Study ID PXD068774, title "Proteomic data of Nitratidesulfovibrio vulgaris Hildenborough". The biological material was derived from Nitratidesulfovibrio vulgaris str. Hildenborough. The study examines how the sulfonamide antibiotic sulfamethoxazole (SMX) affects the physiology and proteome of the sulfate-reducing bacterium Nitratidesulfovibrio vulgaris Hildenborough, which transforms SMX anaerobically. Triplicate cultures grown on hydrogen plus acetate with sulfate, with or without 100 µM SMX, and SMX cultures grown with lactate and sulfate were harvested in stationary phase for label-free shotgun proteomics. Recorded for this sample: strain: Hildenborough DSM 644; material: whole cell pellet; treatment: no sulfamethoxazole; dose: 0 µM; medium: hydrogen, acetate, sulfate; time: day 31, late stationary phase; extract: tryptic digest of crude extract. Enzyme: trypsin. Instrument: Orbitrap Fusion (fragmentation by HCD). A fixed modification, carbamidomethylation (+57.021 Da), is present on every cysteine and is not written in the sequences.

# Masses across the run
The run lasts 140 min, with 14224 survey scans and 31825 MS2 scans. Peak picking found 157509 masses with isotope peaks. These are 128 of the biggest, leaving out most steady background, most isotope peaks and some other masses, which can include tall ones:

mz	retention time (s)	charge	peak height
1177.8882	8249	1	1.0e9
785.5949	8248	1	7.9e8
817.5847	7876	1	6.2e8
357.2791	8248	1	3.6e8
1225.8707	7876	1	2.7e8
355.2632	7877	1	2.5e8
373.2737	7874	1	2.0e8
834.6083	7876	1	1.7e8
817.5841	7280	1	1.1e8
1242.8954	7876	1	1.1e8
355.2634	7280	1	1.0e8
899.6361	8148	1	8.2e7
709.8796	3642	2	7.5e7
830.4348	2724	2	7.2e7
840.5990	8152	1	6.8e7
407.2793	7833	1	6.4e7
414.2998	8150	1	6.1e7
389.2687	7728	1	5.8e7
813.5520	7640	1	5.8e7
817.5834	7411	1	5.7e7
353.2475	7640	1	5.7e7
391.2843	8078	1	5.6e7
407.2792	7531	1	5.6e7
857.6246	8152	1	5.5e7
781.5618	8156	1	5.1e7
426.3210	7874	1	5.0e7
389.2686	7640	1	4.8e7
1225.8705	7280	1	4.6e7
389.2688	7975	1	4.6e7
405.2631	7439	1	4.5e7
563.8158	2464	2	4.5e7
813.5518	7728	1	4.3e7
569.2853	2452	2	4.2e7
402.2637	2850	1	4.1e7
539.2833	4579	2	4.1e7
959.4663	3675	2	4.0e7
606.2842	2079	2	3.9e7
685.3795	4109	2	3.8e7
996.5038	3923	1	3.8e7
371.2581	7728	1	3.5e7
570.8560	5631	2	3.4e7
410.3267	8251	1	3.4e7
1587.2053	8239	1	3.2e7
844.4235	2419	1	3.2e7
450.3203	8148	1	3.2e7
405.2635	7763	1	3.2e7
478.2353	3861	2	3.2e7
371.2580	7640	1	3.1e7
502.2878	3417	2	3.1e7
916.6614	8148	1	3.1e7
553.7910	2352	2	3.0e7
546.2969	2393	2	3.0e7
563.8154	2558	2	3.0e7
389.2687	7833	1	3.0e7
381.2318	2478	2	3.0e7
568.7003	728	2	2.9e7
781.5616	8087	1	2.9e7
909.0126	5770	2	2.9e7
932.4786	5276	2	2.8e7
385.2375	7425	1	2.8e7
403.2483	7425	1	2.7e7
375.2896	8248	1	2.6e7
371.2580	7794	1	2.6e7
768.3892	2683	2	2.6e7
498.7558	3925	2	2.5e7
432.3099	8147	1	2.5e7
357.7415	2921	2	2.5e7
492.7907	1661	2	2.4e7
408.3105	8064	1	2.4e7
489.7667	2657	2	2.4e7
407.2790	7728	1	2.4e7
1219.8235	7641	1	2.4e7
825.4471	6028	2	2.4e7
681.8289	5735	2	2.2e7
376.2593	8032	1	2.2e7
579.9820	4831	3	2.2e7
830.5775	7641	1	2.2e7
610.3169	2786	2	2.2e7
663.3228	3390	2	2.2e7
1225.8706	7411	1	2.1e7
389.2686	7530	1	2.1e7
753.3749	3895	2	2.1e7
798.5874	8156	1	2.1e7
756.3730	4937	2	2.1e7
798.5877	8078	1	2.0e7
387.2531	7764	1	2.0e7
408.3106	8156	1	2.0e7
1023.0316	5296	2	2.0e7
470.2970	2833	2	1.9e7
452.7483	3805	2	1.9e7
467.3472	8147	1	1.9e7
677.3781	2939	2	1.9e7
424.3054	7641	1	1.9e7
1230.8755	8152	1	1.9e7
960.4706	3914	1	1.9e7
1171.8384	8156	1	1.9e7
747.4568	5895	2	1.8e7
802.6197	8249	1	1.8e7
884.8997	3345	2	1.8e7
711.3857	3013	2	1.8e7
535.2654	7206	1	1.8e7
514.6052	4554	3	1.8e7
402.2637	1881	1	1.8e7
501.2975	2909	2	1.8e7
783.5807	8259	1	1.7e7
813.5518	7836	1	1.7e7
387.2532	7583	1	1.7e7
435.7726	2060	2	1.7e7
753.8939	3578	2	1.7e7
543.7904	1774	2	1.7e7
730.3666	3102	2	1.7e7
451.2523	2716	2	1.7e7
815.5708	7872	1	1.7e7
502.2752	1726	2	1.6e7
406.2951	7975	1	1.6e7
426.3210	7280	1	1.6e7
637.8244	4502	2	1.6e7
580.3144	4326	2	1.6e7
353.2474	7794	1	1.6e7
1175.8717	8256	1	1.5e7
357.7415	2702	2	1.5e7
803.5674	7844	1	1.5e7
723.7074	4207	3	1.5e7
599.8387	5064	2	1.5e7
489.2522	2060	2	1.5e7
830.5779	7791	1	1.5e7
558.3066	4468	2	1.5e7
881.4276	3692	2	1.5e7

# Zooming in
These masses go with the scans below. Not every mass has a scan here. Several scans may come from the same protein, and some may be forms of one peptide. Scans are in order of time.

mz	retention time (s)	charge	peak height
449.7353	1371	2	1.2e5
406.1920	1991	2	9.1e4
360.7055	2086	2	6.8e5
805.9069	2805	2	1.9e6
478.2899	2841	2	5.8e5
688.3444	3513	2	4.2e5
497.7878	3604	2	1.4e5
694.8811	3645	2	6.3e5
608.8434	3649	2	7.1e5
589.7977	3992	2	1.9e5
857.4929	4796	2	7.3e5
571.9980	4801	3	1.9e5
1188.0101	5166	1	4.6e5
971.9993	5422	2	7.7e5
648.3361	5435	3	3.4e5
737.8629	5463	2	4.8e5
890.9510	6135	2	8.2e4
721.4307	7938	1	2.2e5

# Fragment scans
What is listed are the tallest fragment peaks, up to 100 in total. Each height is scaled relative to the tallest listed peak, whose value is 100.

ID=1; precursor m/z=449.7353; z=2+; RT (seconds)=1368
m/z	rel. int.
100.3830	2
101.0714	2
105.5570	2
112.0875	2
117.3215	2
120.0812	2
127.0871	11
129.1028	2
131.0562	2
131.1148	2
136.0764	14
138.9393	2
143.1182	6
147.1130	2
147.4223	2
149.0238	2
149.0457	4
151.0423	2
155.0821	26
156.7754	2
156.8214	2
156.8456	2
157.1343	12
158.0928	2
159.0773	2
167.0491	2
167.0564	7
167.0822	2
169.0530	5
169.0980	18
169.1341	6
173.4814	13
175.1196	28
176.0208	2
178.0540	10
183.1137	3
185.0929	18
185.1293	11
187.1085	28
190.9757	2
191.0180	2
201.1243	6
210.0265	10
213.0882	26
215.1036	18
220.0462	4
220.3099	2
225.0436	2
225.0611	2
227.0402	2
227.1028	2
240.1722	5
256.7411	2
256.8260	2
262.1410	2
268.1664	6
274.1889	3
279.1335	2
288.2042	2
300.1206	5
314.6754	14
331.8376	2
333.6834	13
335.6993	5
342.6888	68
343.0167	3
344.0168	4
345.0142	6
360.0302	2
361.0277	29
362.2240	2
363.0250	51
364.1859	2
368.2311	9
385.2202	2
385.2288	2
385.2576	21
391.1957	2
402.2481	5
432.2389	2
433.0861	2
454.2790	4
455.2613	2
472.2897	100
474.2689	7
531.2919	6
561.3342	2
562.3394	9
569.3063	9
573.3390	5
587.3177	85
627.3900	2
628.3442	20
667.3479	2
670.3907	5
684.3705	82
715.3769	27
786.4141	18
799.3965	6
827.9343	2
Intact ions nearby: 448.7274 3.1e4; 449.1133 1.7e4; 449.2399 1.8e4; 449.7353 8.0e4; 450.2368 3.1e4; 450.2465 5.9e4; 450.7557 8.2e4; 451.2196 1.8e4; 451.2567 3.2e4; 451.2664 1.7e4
Proposed sequence: VDPDSPLR [near certain]
Matched peaks:
472.2897  y4
587.3177  y5
684.3705  y6
342.6888  y6(2+)
187.1085  a2
175.1196  y1
213.0882  DP internal
385.2576  y3
185.0929  SP internal
215.1036  b2
333.6834  y6-H2O(2+)
368.2311  y3-NH3
569.3063  y5-H2O
799.3965  y7
300.1206  PDS internal
454.2790  y4-H2O
288.2042  y2
158.0928  y1-NH3
455.2613  y4-NH3
667.3479  y6-NH3
112.0875  R-NH3 immonium
391.1957  y7-H2O(2+)
167.0822  SP-H2O internal

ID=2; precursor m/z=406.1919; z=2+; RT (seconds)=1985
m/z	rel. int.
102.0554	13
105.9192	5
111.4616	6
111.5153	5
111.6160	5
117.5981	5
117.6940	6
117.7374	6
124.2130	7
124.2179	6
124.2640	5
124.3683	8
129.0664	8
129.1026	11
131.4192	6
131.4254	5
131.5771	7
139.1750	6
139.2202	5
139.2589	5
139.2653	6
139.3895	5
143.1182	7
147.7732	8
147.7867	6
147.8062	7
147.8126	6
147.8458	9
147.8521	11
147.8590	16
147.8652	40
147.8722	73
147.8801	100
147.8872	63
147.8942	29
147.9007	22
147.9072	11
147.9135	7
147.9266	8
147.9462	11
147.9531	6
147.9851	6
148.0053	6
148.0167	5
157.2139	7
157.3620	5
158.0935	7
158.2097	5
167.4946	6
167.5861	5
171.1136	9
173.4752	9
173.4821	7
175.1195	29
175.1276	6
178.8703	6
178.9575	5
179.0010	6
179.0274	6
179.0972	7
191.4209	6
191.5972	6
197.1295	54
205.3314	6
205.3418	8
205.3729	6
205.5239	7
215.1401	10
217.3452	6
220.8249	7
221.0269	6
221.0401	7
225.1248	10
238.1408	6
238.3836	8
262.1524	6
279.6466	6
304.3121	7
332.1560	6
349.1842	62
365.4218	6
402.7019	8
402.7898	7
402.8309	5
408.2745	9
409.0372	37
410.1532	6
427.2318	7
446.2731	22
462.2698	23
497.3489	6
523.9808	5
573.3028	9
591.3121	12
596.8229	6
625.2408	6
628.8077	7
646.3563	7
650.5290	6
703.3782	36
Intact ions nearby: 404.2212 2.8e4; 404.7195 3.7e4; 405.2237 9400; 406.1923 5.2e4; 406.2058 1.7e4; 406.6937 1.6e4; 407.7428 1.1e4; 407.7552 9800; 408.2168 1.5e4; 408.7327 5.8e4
Proposed sequence: unknown

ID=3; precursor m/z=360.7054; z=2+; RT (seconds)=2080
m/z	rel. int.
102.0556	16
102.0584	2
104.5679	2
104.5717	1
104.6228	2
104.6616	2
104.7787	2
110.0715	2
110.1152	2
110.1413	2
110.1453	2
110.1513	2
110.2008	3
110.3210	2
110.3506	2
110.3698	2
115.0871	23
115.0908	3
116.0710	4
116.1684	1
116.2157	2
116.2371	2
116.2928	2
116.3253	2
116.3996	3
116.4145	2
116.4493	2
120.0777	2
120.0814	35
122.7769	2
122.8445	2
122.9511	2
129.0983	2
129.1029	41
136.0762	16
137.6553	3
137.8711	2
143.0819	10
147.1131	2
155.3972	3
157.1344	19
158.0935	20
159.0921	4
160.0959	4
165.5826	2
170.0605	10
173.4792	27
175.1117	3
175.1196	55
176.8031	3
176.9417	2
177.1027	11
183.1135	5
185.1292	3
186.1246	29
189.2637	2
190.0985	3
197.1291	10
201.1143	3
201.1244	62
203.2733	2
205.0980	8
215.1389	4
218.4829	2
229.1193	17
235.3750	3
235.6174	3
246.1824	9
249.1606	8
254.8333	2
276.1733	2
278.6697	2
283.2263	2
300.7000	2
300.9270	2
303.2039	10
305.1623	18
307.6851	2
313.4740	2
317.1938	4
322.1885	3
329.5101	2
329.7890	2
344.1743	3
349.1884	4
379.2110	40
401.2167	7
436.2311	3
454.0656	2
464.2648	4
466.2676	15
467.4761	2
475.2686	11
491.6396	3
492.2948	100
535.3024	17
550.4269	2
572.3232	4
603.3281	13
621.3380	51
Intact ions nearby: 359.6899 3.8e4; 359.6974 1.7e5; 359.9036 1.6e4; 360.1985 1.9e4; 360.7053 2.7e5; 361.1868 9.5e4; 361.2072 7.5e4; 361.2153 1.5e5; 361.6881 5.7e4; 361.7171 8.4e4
Proposed sequence: no peptide assigned

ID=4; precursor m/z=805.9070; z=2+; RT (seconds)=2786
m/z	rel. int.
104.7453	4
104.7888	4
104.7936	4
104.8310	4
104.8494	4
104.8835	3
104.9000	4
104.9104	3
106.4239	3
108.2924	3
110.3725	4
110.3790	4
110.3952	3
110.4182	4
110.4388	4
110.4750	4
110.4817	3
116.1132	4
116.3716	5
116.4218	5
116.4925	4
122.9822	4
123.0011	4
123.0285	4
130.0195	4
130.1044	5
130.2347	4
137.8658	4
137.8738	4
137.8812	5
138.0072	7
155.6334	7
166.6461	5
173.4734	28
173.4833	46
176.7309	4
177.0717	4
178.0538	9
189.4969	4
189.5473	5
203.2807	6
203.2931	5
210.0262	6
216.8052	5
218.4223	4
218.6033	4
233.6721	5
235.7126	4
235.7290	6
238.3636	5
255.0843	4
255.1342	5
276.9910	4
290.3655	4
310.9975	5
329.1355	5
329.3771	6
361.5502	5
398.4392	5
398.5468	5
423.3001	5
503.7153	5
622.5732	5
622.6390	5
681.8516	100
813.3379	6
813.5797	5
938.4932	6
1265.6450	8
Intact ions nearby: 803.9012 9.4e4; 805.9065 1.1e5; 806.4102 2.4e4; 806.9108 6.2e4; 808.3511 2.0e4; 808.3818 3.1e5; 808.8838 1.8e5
Proposed sequence: FTPPTEYNVTQSVK [toss-up]
Matched peaks:
681.8516  y12(2+)
1265.6450  y11
938.4932  y8

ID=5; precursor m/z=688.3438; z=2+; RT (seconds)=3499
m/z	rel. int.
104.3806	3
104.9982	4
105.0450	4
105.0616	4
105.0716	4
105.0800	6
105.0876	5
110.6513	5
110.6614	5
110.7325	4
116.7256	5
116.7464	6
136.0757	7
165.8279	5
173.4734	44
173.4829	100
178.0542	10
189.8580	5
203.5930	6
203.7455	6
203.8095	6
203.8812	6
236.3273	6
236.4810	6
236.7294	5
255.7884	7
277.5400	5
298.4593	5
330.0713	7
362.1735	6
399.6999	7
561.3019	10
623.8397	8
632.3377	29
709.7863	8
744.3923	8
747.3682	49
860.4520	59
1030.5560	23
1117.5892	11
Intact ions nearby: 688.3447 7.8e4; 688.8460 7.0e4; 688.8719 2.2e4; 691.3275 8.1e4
Proposed sequence: GSGGSGLLDAGDTLR [very likely]
Matched peaks:
860.4520  y8
747.3682  y7
632.3377  y6
1030.5560  y10
1117.5892  y11
561.3019  y5

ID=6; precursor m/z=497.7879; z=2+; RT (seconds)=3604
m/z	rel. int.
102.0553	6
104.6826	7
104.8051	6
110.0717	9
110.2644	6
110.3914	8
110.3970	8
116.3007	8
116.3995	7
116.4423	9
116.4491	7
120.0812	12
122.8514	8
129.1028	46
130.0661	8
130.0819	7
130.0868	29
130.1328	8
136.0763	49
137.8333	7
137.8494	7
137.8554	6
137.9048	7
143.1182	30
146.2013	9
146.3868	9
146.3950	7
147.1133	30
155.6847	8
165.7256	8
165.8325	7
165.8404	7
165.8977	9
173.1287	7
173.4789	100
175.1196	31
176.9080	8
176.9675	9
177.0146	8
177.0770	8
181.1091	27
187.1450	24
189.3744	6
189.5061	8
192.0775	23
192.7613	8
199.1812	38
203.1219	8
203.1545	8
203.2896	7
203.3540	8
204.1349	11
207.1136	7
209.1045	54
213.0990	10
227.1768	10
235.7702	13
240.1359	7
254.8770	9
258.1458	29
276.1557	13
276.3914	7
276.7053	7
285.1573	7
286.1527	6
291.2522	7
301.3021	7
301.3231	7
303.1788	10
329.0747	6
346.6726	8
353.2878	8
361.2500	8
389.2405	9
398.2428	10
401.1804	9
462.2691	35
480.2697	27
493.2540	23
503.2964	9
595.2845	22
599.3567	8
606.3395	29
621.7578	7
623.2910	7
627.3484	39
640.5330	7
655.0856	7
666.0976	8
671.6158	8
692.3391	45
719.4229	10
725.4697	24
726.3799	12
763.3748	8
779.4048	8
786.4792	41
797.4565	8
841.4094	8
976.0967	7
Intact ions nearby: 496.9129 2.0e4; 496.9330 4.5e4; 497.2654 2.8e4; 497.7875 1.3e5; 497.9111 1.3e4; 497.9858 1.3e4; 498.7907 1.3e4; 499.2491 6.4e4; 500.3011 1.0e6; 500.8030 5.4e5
Proposed sequence: AHGNILIEK [near certain]
Matched peaks:
209.1045  b2
129.1028  y1-H2O
786.4792  y7
462.2691  y8(2+)
147.1133  y1
258.1458  y2-H2O
606.3395  b6
130.0868  y1-NH3
181.1091  a2
493.2540  b5
276.1557  y2
398.2428  GNIL internal
719.4229  b7
389.2405  y3
110.0717  H immonium
285.1573  GNI internal
102.0553  E immonium
Further peaks fit a co-eluting peptide: DREILVAPYEQR (3+, m/z 496.93): y1 175.1196, y2 303.1788, b3 401.1804, y4 595.2845, b5 627.3484, y5 692.3391, y6 763.3748, b7 797.4565

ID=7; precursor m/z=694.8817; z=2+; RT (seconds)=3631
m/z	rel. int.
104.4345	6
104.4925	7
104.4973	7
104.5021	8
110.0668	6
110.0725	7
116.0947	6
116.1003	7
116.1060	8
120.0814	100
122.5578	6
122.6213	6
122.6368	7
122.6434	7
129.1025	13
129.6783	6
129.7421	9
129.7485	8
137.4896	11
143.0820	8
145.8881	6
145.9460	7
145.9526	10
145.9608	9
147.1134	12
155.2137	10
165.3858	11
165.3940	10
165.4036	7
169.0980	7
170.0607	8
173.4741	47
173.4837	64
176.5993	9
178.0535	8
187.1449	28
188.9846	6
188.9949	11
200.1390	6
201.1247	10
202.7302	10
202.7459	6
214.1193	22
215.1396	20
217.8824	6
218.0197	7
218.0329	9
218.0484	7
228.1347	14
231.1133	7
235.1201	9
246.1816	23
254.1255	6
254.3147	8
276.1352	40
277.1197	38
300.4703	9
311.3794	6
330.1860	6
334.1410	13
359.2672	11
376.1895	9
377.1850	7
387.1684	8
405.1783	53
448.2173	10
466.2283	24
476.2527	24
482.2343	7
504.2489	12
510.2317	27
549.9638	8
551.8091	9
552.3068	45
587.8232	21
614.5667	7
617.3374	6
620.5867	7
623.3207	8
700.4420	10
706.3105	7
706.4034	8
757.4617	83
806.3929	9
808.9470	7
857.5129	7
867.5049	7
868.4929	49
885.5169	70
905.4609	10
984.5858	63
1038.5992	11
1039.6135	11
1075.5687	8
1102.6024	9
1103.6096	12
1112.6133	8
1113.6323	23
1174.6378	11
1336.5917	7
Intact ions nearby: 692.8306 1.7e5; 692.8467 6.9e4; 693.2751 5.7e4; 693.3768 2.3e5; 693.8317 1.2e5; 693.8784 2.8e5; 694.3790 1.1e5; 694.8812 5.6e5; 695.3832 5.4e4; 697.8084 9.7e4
Proposed sequence: AGFEVQGNNILVK [near certain]
Matched peaks:
120.0814  F immonium
757.4617  y7
885.5169  y8
984.5858  y9
405.1783  b4
868.4929  y8-NH3
276.1352  b3
476.2527  a5
1113.6323  y10
246.1816  y2
334.1410  GFE internal
129.1025  y1-H2O
504.2489  b5
147.1134  y1
359.2672  y3
700.4420  y6
376.1895  FEV internal
387.1684  b4-H2O
377.1850  a4

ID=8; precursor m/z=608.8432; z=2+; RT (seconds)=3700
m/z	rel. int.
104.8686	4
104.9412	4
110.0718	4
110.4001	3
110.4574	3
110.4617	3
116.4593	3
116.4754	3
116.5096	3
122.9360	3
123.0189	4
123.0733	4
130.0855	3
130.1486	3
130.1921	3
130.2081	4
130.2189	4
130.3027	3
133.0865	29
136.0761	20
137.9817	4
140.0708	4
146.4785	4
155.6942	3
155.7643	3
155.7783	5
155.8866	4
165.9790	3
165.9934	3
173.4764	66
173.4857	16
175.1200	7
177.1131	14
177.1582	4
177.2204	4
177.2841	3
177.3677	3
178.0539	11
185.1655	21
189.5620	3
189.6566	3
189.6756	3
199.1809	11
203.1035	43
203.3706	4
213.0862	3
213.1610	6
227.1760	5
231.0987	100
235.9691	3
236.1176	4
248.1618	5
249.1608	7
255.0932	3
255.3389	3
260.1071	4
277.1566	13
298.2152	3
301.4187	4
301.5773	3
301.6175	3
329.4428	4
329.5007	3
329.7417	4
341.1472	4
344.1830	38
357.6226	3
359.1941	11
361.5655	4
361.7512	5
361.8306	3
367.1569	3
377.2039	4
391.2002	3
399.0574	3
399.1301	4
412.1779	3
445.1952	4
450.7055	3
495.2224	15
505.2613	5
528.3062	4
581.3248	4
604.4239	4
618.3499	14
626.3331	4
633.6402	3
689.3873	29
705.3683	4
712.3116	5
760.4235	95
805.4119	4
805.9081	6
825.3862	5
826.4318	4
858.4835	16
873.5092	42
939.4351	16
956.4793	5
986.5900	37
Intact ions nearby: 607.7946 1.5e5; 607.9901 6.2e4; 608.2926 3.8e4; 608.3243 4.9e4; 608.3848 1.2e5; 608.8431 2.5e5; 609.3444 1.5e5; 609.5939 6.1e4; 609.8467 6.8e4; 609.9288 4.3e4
Proposed sequence: TELLAALQETK [near certain]
Matched peaks:
231.0987  b2
760.4235  y7
203.1035  a2
873.5092  y8
344.1830  b3
986.5900  y9
689.3873  y6
618.3499  y5
359.1941  y3-H2O
199.1809  LL-CO internal
248.1618  y2
227.1760  LL internal
505.2613  y4
528.3062  b5
377.2039  y3
298.2152  LLA internal
130.0855  y1-NH3
213.0862  b2-H2O

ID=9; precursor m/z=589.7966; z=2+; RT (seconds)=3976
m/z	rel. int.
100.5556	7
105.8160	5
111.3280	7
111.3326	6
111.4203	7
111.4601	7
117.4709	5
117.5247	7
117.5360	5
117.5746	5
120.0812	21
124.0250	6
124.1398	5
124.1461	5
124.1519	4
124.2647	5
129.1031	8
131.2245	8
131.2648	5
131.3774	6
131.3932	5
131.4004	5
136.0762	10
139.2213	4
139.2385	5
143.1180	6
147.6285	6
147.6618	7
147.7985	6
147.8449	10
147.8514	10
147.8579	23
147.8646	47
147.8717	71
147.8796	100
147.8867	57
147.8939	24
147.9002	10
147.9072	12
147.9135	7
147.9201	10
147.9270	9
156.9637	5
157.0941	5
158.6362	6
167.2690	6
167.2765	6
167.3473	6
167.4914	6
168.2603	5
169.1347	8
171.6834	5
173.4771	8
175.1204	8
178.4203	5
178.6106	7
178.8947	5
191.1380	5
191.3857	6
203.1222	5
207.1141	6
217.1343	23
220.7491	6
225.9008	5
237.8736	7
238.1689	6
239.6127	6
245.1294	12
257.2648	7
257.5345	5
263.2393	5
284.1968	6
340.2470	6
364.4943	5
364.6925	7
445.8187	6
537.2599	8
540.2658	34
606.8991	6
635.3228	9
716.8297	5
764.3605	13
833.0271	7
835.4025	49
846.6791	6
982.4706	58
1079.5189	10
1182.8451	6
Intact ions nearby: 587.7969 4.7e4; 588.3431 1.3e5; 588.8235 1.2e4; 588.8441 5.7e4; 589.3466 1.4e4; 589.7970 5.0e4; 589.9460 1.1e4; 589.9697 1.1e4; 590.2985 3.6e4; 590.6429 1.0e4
Proposed sequence: VPFAESMELR [near certain]
Matched peaks:
982.4706  y8
835.4025  y7
540.2658  y9(2+)
120.0812  F immonium
764.3605  y6
1079.5189  y9
635.3228  y5
169.1347  a2
175.1204  y1

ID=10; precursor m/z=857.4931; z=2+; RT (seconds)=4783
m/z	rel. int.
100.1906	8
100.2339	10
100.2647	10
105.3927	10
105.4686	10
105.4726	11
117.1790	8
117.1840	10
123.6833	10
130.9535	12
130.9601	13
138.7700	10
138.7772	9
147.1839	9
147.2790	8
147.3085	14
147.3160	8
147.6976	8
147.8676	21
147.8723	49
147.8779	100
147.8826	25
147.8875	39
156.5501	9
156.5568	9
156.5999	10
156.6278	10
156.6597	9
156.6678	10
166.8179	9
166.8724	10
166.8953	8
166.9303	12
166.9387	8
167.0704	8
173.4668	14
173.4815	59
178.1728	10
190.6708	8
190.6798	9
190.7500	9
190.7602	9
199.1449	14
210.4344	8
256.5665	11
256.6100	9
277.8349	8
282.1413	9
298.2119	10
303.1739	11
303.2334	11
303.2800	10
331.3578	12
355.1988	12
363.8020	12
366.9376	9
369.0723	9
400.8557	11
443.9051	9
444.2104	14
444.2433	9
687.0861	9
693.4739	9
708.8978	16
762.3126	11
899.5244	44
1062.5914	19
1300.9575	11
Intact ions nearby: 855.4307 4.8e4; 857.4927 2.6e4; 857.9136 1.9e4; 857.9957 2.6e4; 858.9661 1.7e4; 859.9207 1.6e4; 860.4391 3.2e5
Proposed sequence: VVVPGTVYPGVEISIGK [very likely]
Matched peaks:
899.5244  y9
1062.5914  y10
708.8978  y14(2+)
199.1449  b2
298.2119  b3

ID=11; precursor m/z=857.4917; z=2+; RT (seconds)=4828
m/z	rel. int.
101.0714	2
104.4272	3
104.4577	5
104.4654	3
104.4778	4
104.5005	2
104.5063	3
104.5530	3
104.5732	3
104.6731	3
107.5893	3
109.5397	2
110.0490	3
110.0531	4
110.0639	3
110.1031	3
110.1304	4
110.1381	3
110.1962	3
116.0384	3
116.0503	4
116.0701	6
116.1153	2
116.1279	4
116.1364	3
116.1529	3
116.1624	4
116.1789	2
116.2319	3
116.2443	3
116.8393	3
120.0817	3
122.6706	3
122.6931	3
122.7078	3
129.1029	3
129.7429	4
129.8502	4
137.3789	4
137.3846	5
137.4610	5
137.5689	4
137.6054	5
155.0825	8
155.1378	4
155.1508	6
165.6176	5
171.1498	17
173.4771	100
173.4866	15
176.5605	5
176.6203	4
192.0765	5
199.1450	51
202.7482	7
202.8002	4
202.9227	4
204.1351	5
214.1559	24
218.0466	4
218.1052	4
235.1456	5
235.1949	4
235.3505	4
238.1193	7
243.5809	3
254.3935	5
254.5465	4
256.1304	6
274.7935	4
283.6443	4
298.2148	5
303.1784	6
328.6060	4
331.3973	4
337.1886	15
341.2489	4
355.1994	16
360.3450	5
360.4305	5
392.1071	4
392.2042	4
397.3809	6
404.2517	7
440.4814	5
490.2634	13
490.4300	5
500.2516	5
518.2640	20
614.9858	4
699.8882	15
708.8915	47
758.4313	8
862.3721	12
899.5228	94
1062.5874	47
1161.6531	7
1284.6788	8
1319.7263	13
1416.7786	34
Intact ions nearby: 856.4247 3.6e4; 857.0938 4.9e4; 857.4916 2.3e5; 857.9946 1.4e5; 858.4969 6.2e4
The same precursor as scan 10. Recurring here: scan 10's b2, b3, y9, y10 and y14(2+).
Proposed sequence: VVVPGTVYPGVEISIGK [near certain]
Matched peaks:
899.5228  y9
199.1450  b2
708.8915  y14(2+)
1062.5874  y10
1416.7786  y14
518.2640  PGTVY internal
171.1498  a2
355.1994  VPGT internal
699.8882  y14-H2O(2+)
1319.7263  y13
758.4313  y15(2+)
1161.6531  y11
238.1193  PGT-H2O internal
404.2517  y4
256.1304  PGT internal
204.1351  y2
298.2148  b3
129.1029  y1-H2O

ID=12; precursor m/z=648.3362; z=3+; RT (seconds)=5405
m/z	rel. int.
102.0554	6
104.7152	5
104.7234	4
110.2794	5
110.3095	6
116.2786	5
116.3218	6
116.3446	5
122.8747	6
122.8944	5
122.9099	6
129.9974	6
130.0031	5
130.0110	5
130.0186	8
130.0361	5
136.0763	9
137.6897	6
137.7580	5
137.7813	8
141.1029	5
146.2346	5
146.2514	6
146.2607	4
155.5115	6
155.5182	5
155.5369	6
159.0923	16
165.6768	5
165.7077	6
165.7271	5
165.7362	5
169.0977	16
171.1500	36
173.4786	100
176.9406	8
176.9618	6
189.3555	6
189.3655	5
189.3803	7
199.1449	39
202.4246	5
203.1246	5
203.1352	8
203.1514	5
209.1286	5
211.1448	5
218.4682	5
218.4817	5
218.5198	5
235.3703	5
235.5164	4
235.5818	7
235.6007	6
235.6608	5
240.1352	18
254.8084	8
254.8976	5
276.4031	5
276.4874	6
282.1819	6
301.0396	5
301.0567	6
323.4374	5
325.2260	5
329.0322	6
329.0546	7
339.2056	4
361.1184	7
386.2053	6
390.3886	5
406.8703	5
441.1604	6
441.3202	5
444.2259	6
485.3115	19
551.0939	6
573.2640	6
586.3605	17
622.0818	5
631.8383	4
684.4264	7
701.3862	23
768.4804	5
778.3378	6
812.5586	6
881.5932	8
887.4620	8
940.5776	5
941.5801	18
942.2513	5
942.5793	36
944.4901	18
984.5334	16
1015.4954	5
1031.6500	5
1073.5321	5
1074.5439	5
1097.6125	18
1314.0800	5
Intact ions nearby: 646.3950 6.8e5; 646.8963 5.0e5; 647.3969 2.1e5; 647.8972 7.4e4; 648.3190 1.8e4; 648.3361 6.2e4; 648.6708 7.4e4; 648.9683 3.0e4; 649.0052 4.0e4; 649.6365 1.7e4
Proposed sequence: VVVPAFGAEEGWDTPAGLK [very likely]
Matched peaks:
199.1449  b2
171.1500  a2
701.3862  y7
485.3115  y5
944.4901  y9
586.3605  y6
159.0923  W immonium
887.4620  y8
444.2259  PAFGA internal
102.0554  E immonium
1074.5439  y10+i
1073.5321  y10
339.2056  PAGL internal

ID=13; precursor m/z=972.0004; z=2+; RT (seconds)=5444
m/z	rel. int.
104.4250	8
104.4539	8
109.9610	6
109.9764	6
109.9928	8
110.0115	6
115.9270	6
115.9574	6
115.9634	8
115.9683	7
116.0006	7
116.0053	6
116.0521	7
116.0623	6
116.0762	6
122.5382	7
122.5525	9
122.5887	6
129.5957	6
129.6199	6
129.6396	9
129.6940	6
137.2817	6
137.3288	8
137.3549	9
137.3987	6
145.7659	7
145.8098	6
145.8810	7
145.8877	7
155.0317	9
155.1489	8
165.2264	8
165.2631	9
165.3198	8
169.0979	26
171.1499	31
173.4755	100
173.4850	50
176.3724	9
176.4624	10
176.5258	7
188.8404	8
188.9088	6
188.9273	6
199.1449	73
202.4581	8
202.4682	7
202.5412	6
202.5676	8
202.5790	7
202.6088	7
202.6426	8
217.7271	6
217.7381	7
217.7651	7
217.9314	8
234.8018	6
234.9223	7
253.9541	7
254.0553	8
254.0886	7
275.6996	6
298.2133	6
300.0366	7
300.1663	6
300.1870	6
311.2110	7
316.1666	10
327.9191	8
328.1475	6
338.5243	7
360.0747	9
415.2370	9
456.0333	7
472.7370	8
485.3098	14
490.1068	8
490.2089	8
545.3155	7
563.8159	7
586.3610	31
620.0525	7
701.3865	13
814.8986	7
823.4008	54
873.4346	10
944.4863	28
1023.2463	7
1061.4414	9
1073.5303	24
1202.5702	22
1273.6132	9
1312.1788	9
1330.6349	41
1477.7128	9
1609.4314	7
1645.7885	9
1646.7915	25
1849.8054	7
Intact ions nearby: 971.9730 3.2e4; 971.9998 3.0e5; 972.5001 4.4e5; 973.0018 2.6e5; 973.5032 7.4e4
The same neutral mass as scan 12, at another charge. The peaks in common include that scan's b2, y5, y6, y7, y9 and y10.
Proposed sequence: VVVPAFGAEEGWDTPAGLK [near certain]
Matched peaks:
199.1449  b2
823.4008  y16(2+)
1330.6349  y13
171.1499  a2
586.3610  y6
944.4863  y9
1073.5303  y10
1202.5702  y11
485.3098  y5
701.3865  y7
316.1666  PAF internal
415.2370  VPAF internal
1645.7885  y16
1273.6132  y12
1477.7128  y14
298.2133  b3

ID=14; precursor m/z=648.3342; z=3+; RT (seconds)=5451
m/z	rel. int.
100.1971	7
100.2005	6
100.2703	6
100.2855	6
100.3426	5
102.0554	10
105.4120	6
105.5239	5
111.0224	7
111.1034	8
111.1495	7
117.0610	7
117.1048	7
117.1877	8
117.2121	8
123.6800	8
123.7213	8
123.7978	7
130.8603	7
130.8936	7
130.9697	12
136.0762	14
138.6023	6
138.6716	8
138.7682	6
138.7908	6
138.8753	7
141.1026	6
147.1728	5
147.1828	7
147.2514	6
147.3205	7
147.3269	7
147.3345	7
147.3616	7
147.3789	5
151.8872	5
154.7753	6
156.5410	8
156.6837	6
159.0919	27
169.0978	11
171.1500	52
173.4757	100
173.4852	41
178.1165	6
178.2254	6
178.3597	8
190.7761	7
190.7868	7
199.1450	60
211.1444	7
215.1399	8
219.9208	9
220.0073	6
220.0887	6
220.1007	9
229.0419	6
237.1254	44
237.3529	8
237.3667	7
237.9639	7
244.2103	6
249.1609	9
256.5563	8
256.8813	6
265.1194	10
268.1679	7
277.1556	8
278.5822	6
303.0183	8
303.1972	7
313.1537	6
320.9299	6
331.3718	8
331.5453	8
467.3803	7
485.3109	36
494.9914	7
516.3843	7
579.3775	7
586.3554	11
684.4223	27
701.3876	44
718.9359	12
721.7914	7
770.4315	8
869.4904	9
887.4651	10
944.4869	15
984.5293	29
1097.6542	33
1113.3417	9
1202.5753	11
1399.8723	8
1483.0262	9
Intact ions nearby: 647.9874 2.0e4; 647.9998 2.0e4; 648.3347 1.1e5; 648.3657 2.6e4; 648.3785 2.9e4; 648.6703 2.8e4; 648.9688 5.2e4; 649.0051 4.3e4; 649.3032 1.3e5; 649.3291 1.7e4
The same neutral mass as scan 13, at another charge and at about the same time. The peaks in common include scan 13's b2, y5, y6, y7, y9 and y11.
Proposed sequence: VVVPAFGAEEGWDTPAGLK [very likely]
Matched peaks:
199.1450  b2
171.1500  a2
701.3876  y7
485.3109  y5
159.0919  W immonium
944.4869  y9
1202.5753  y11
586.3554  y6
102.0554  E immonium
887.4651  y8
268.1679  VPA internal

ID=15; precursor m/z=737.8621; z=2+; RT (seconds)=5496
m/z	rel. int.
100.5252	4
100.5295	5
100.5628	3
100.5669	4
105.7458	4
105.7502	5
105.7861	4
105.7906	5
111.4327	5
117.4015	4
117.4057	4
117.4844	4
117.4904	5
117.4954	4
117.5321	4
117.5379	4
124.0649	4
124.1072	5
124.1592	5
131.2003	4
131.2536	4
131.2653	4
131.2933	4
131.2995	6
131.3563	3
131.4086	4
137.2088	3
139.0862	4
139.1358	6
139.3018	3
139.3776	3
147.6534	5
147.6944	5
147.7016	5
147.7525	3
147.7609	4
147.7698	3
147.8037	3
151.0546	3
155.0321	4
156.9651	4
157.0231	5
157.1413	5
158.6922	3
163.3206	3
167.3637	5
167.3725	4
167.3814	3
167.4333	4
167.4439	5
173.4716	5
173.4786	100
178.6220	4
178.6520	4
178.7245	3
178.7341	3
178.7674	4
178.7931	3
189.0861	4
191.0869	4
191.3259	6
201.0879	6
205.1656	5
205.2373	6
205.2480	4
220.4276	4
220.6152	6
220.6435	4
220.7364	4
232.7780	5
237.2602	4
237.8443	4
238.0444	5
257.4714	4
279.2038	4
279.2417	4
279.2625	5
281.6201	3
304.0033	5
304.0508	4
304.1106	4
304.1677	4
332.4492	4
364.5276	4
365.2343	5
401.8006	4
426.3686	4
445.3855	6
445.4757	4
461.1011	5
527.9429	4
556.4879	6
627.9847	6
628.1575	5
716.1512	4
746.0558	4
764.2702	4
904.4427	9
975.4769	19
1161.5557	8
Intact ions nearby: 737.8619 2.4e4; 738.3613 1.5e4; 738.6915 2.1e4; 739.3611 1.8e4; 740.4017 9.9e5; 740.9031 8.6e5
Proposed sequence: EALWAALTEDEAR [very likely]
Matched peaks:
975.4769  y9
904.4427  y8
1161.5557  y10
201.0879  b2

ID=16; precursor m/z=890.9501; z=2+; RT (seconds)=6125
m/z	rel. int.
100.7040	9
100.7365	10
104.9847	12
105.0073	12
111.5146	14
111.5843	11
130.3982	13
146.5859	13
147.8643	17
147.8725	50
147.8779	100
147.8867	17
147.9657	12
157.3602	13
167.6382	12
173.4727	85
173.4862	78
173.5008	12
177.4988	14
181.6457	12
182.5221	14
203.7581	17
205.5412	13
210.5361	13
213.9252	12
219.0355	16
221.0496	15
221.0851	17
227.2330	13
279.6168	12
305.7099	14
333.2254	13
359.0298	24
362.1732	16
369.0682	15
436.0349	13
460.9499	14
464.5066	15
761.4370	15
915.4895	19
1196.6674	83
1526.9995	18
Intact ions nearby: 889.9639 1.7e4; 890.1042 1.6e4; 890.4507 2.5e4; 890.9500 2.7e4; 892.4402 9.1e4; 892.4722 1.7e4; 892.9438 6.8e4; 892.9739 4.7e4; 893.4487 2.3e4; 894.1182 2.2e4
Proposed sequence: not identified

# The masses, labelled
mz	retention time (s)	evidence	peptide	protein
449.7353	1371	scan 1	VDPDSPLR	DUF342 domain-containing protein (Q72C36)
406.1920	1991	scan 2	no label	-
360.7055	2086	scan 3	no label	-
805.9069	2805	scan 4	FTPPTEYNVTQSVK (uncertain)	Nickel transport complex, NikM subunit, transmembrane (Q727T5), if the peptide is right
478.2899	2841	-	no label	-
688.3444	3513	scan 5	GSGGSGLLDAGDTLR	DUF342 domain-containing protein (Q72C36)
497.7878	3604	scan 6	AHGNILIEK	DUF342 domain-containing protein (Q72C36)
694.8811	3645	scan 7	AGFEVQGNNILVK	DUF342 domain-containing protein (Q72C36)
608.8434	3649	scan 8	TELLAALQETK	Nickel transport complex, NikM subunit, transmembrane (Q727T5)
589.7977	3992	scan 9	VPFAESMELR	DUF342 domain-containing protein (Q72C36)
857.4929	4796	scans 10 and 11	VVVPGTVYPGVEISIGK	DUF342 domain-containing protein (Q72C36)
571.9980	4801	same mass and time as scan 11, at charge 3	VVVPGTVYPGVEISIGK	DUF342 domain-containing protein (Q72C36)
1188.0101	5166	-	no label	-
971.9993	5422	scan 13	VVVPAFGAEEGWDTPAGLK	Nickel transport complex, NikM subunit, transmembrane (Q727T5)
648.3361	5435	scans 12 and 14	VVVPAFGAEEGWDTPAGLK	Nickel transport complex, NikM subunit, transmembrane (Q727T5)
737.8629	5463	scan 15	EALWAALTEDEAR	DUF342 domain-containing protein (Q72C36)
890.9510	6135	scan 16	no label	-
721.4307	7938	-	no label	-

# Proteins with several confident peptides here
- Scans 1, 5, 6, 7, 9, 10, 11 and 15: 7 peptides of DUF342 domain-containing protein (DVU_1448, Q72C36). These scans cover residues 79-86, 135-147, 169-202, 311-323 and 329-345 of its 378 residues.
- Scans 8, 12, 13 and 14: 2 peptides of Nickel transport complex, NikM subunit, transmembrane (DVU_2769, Q727T5). These scans cover residues 76-86 and 129-147 of its 260 residues. Scan 4 may belong here too.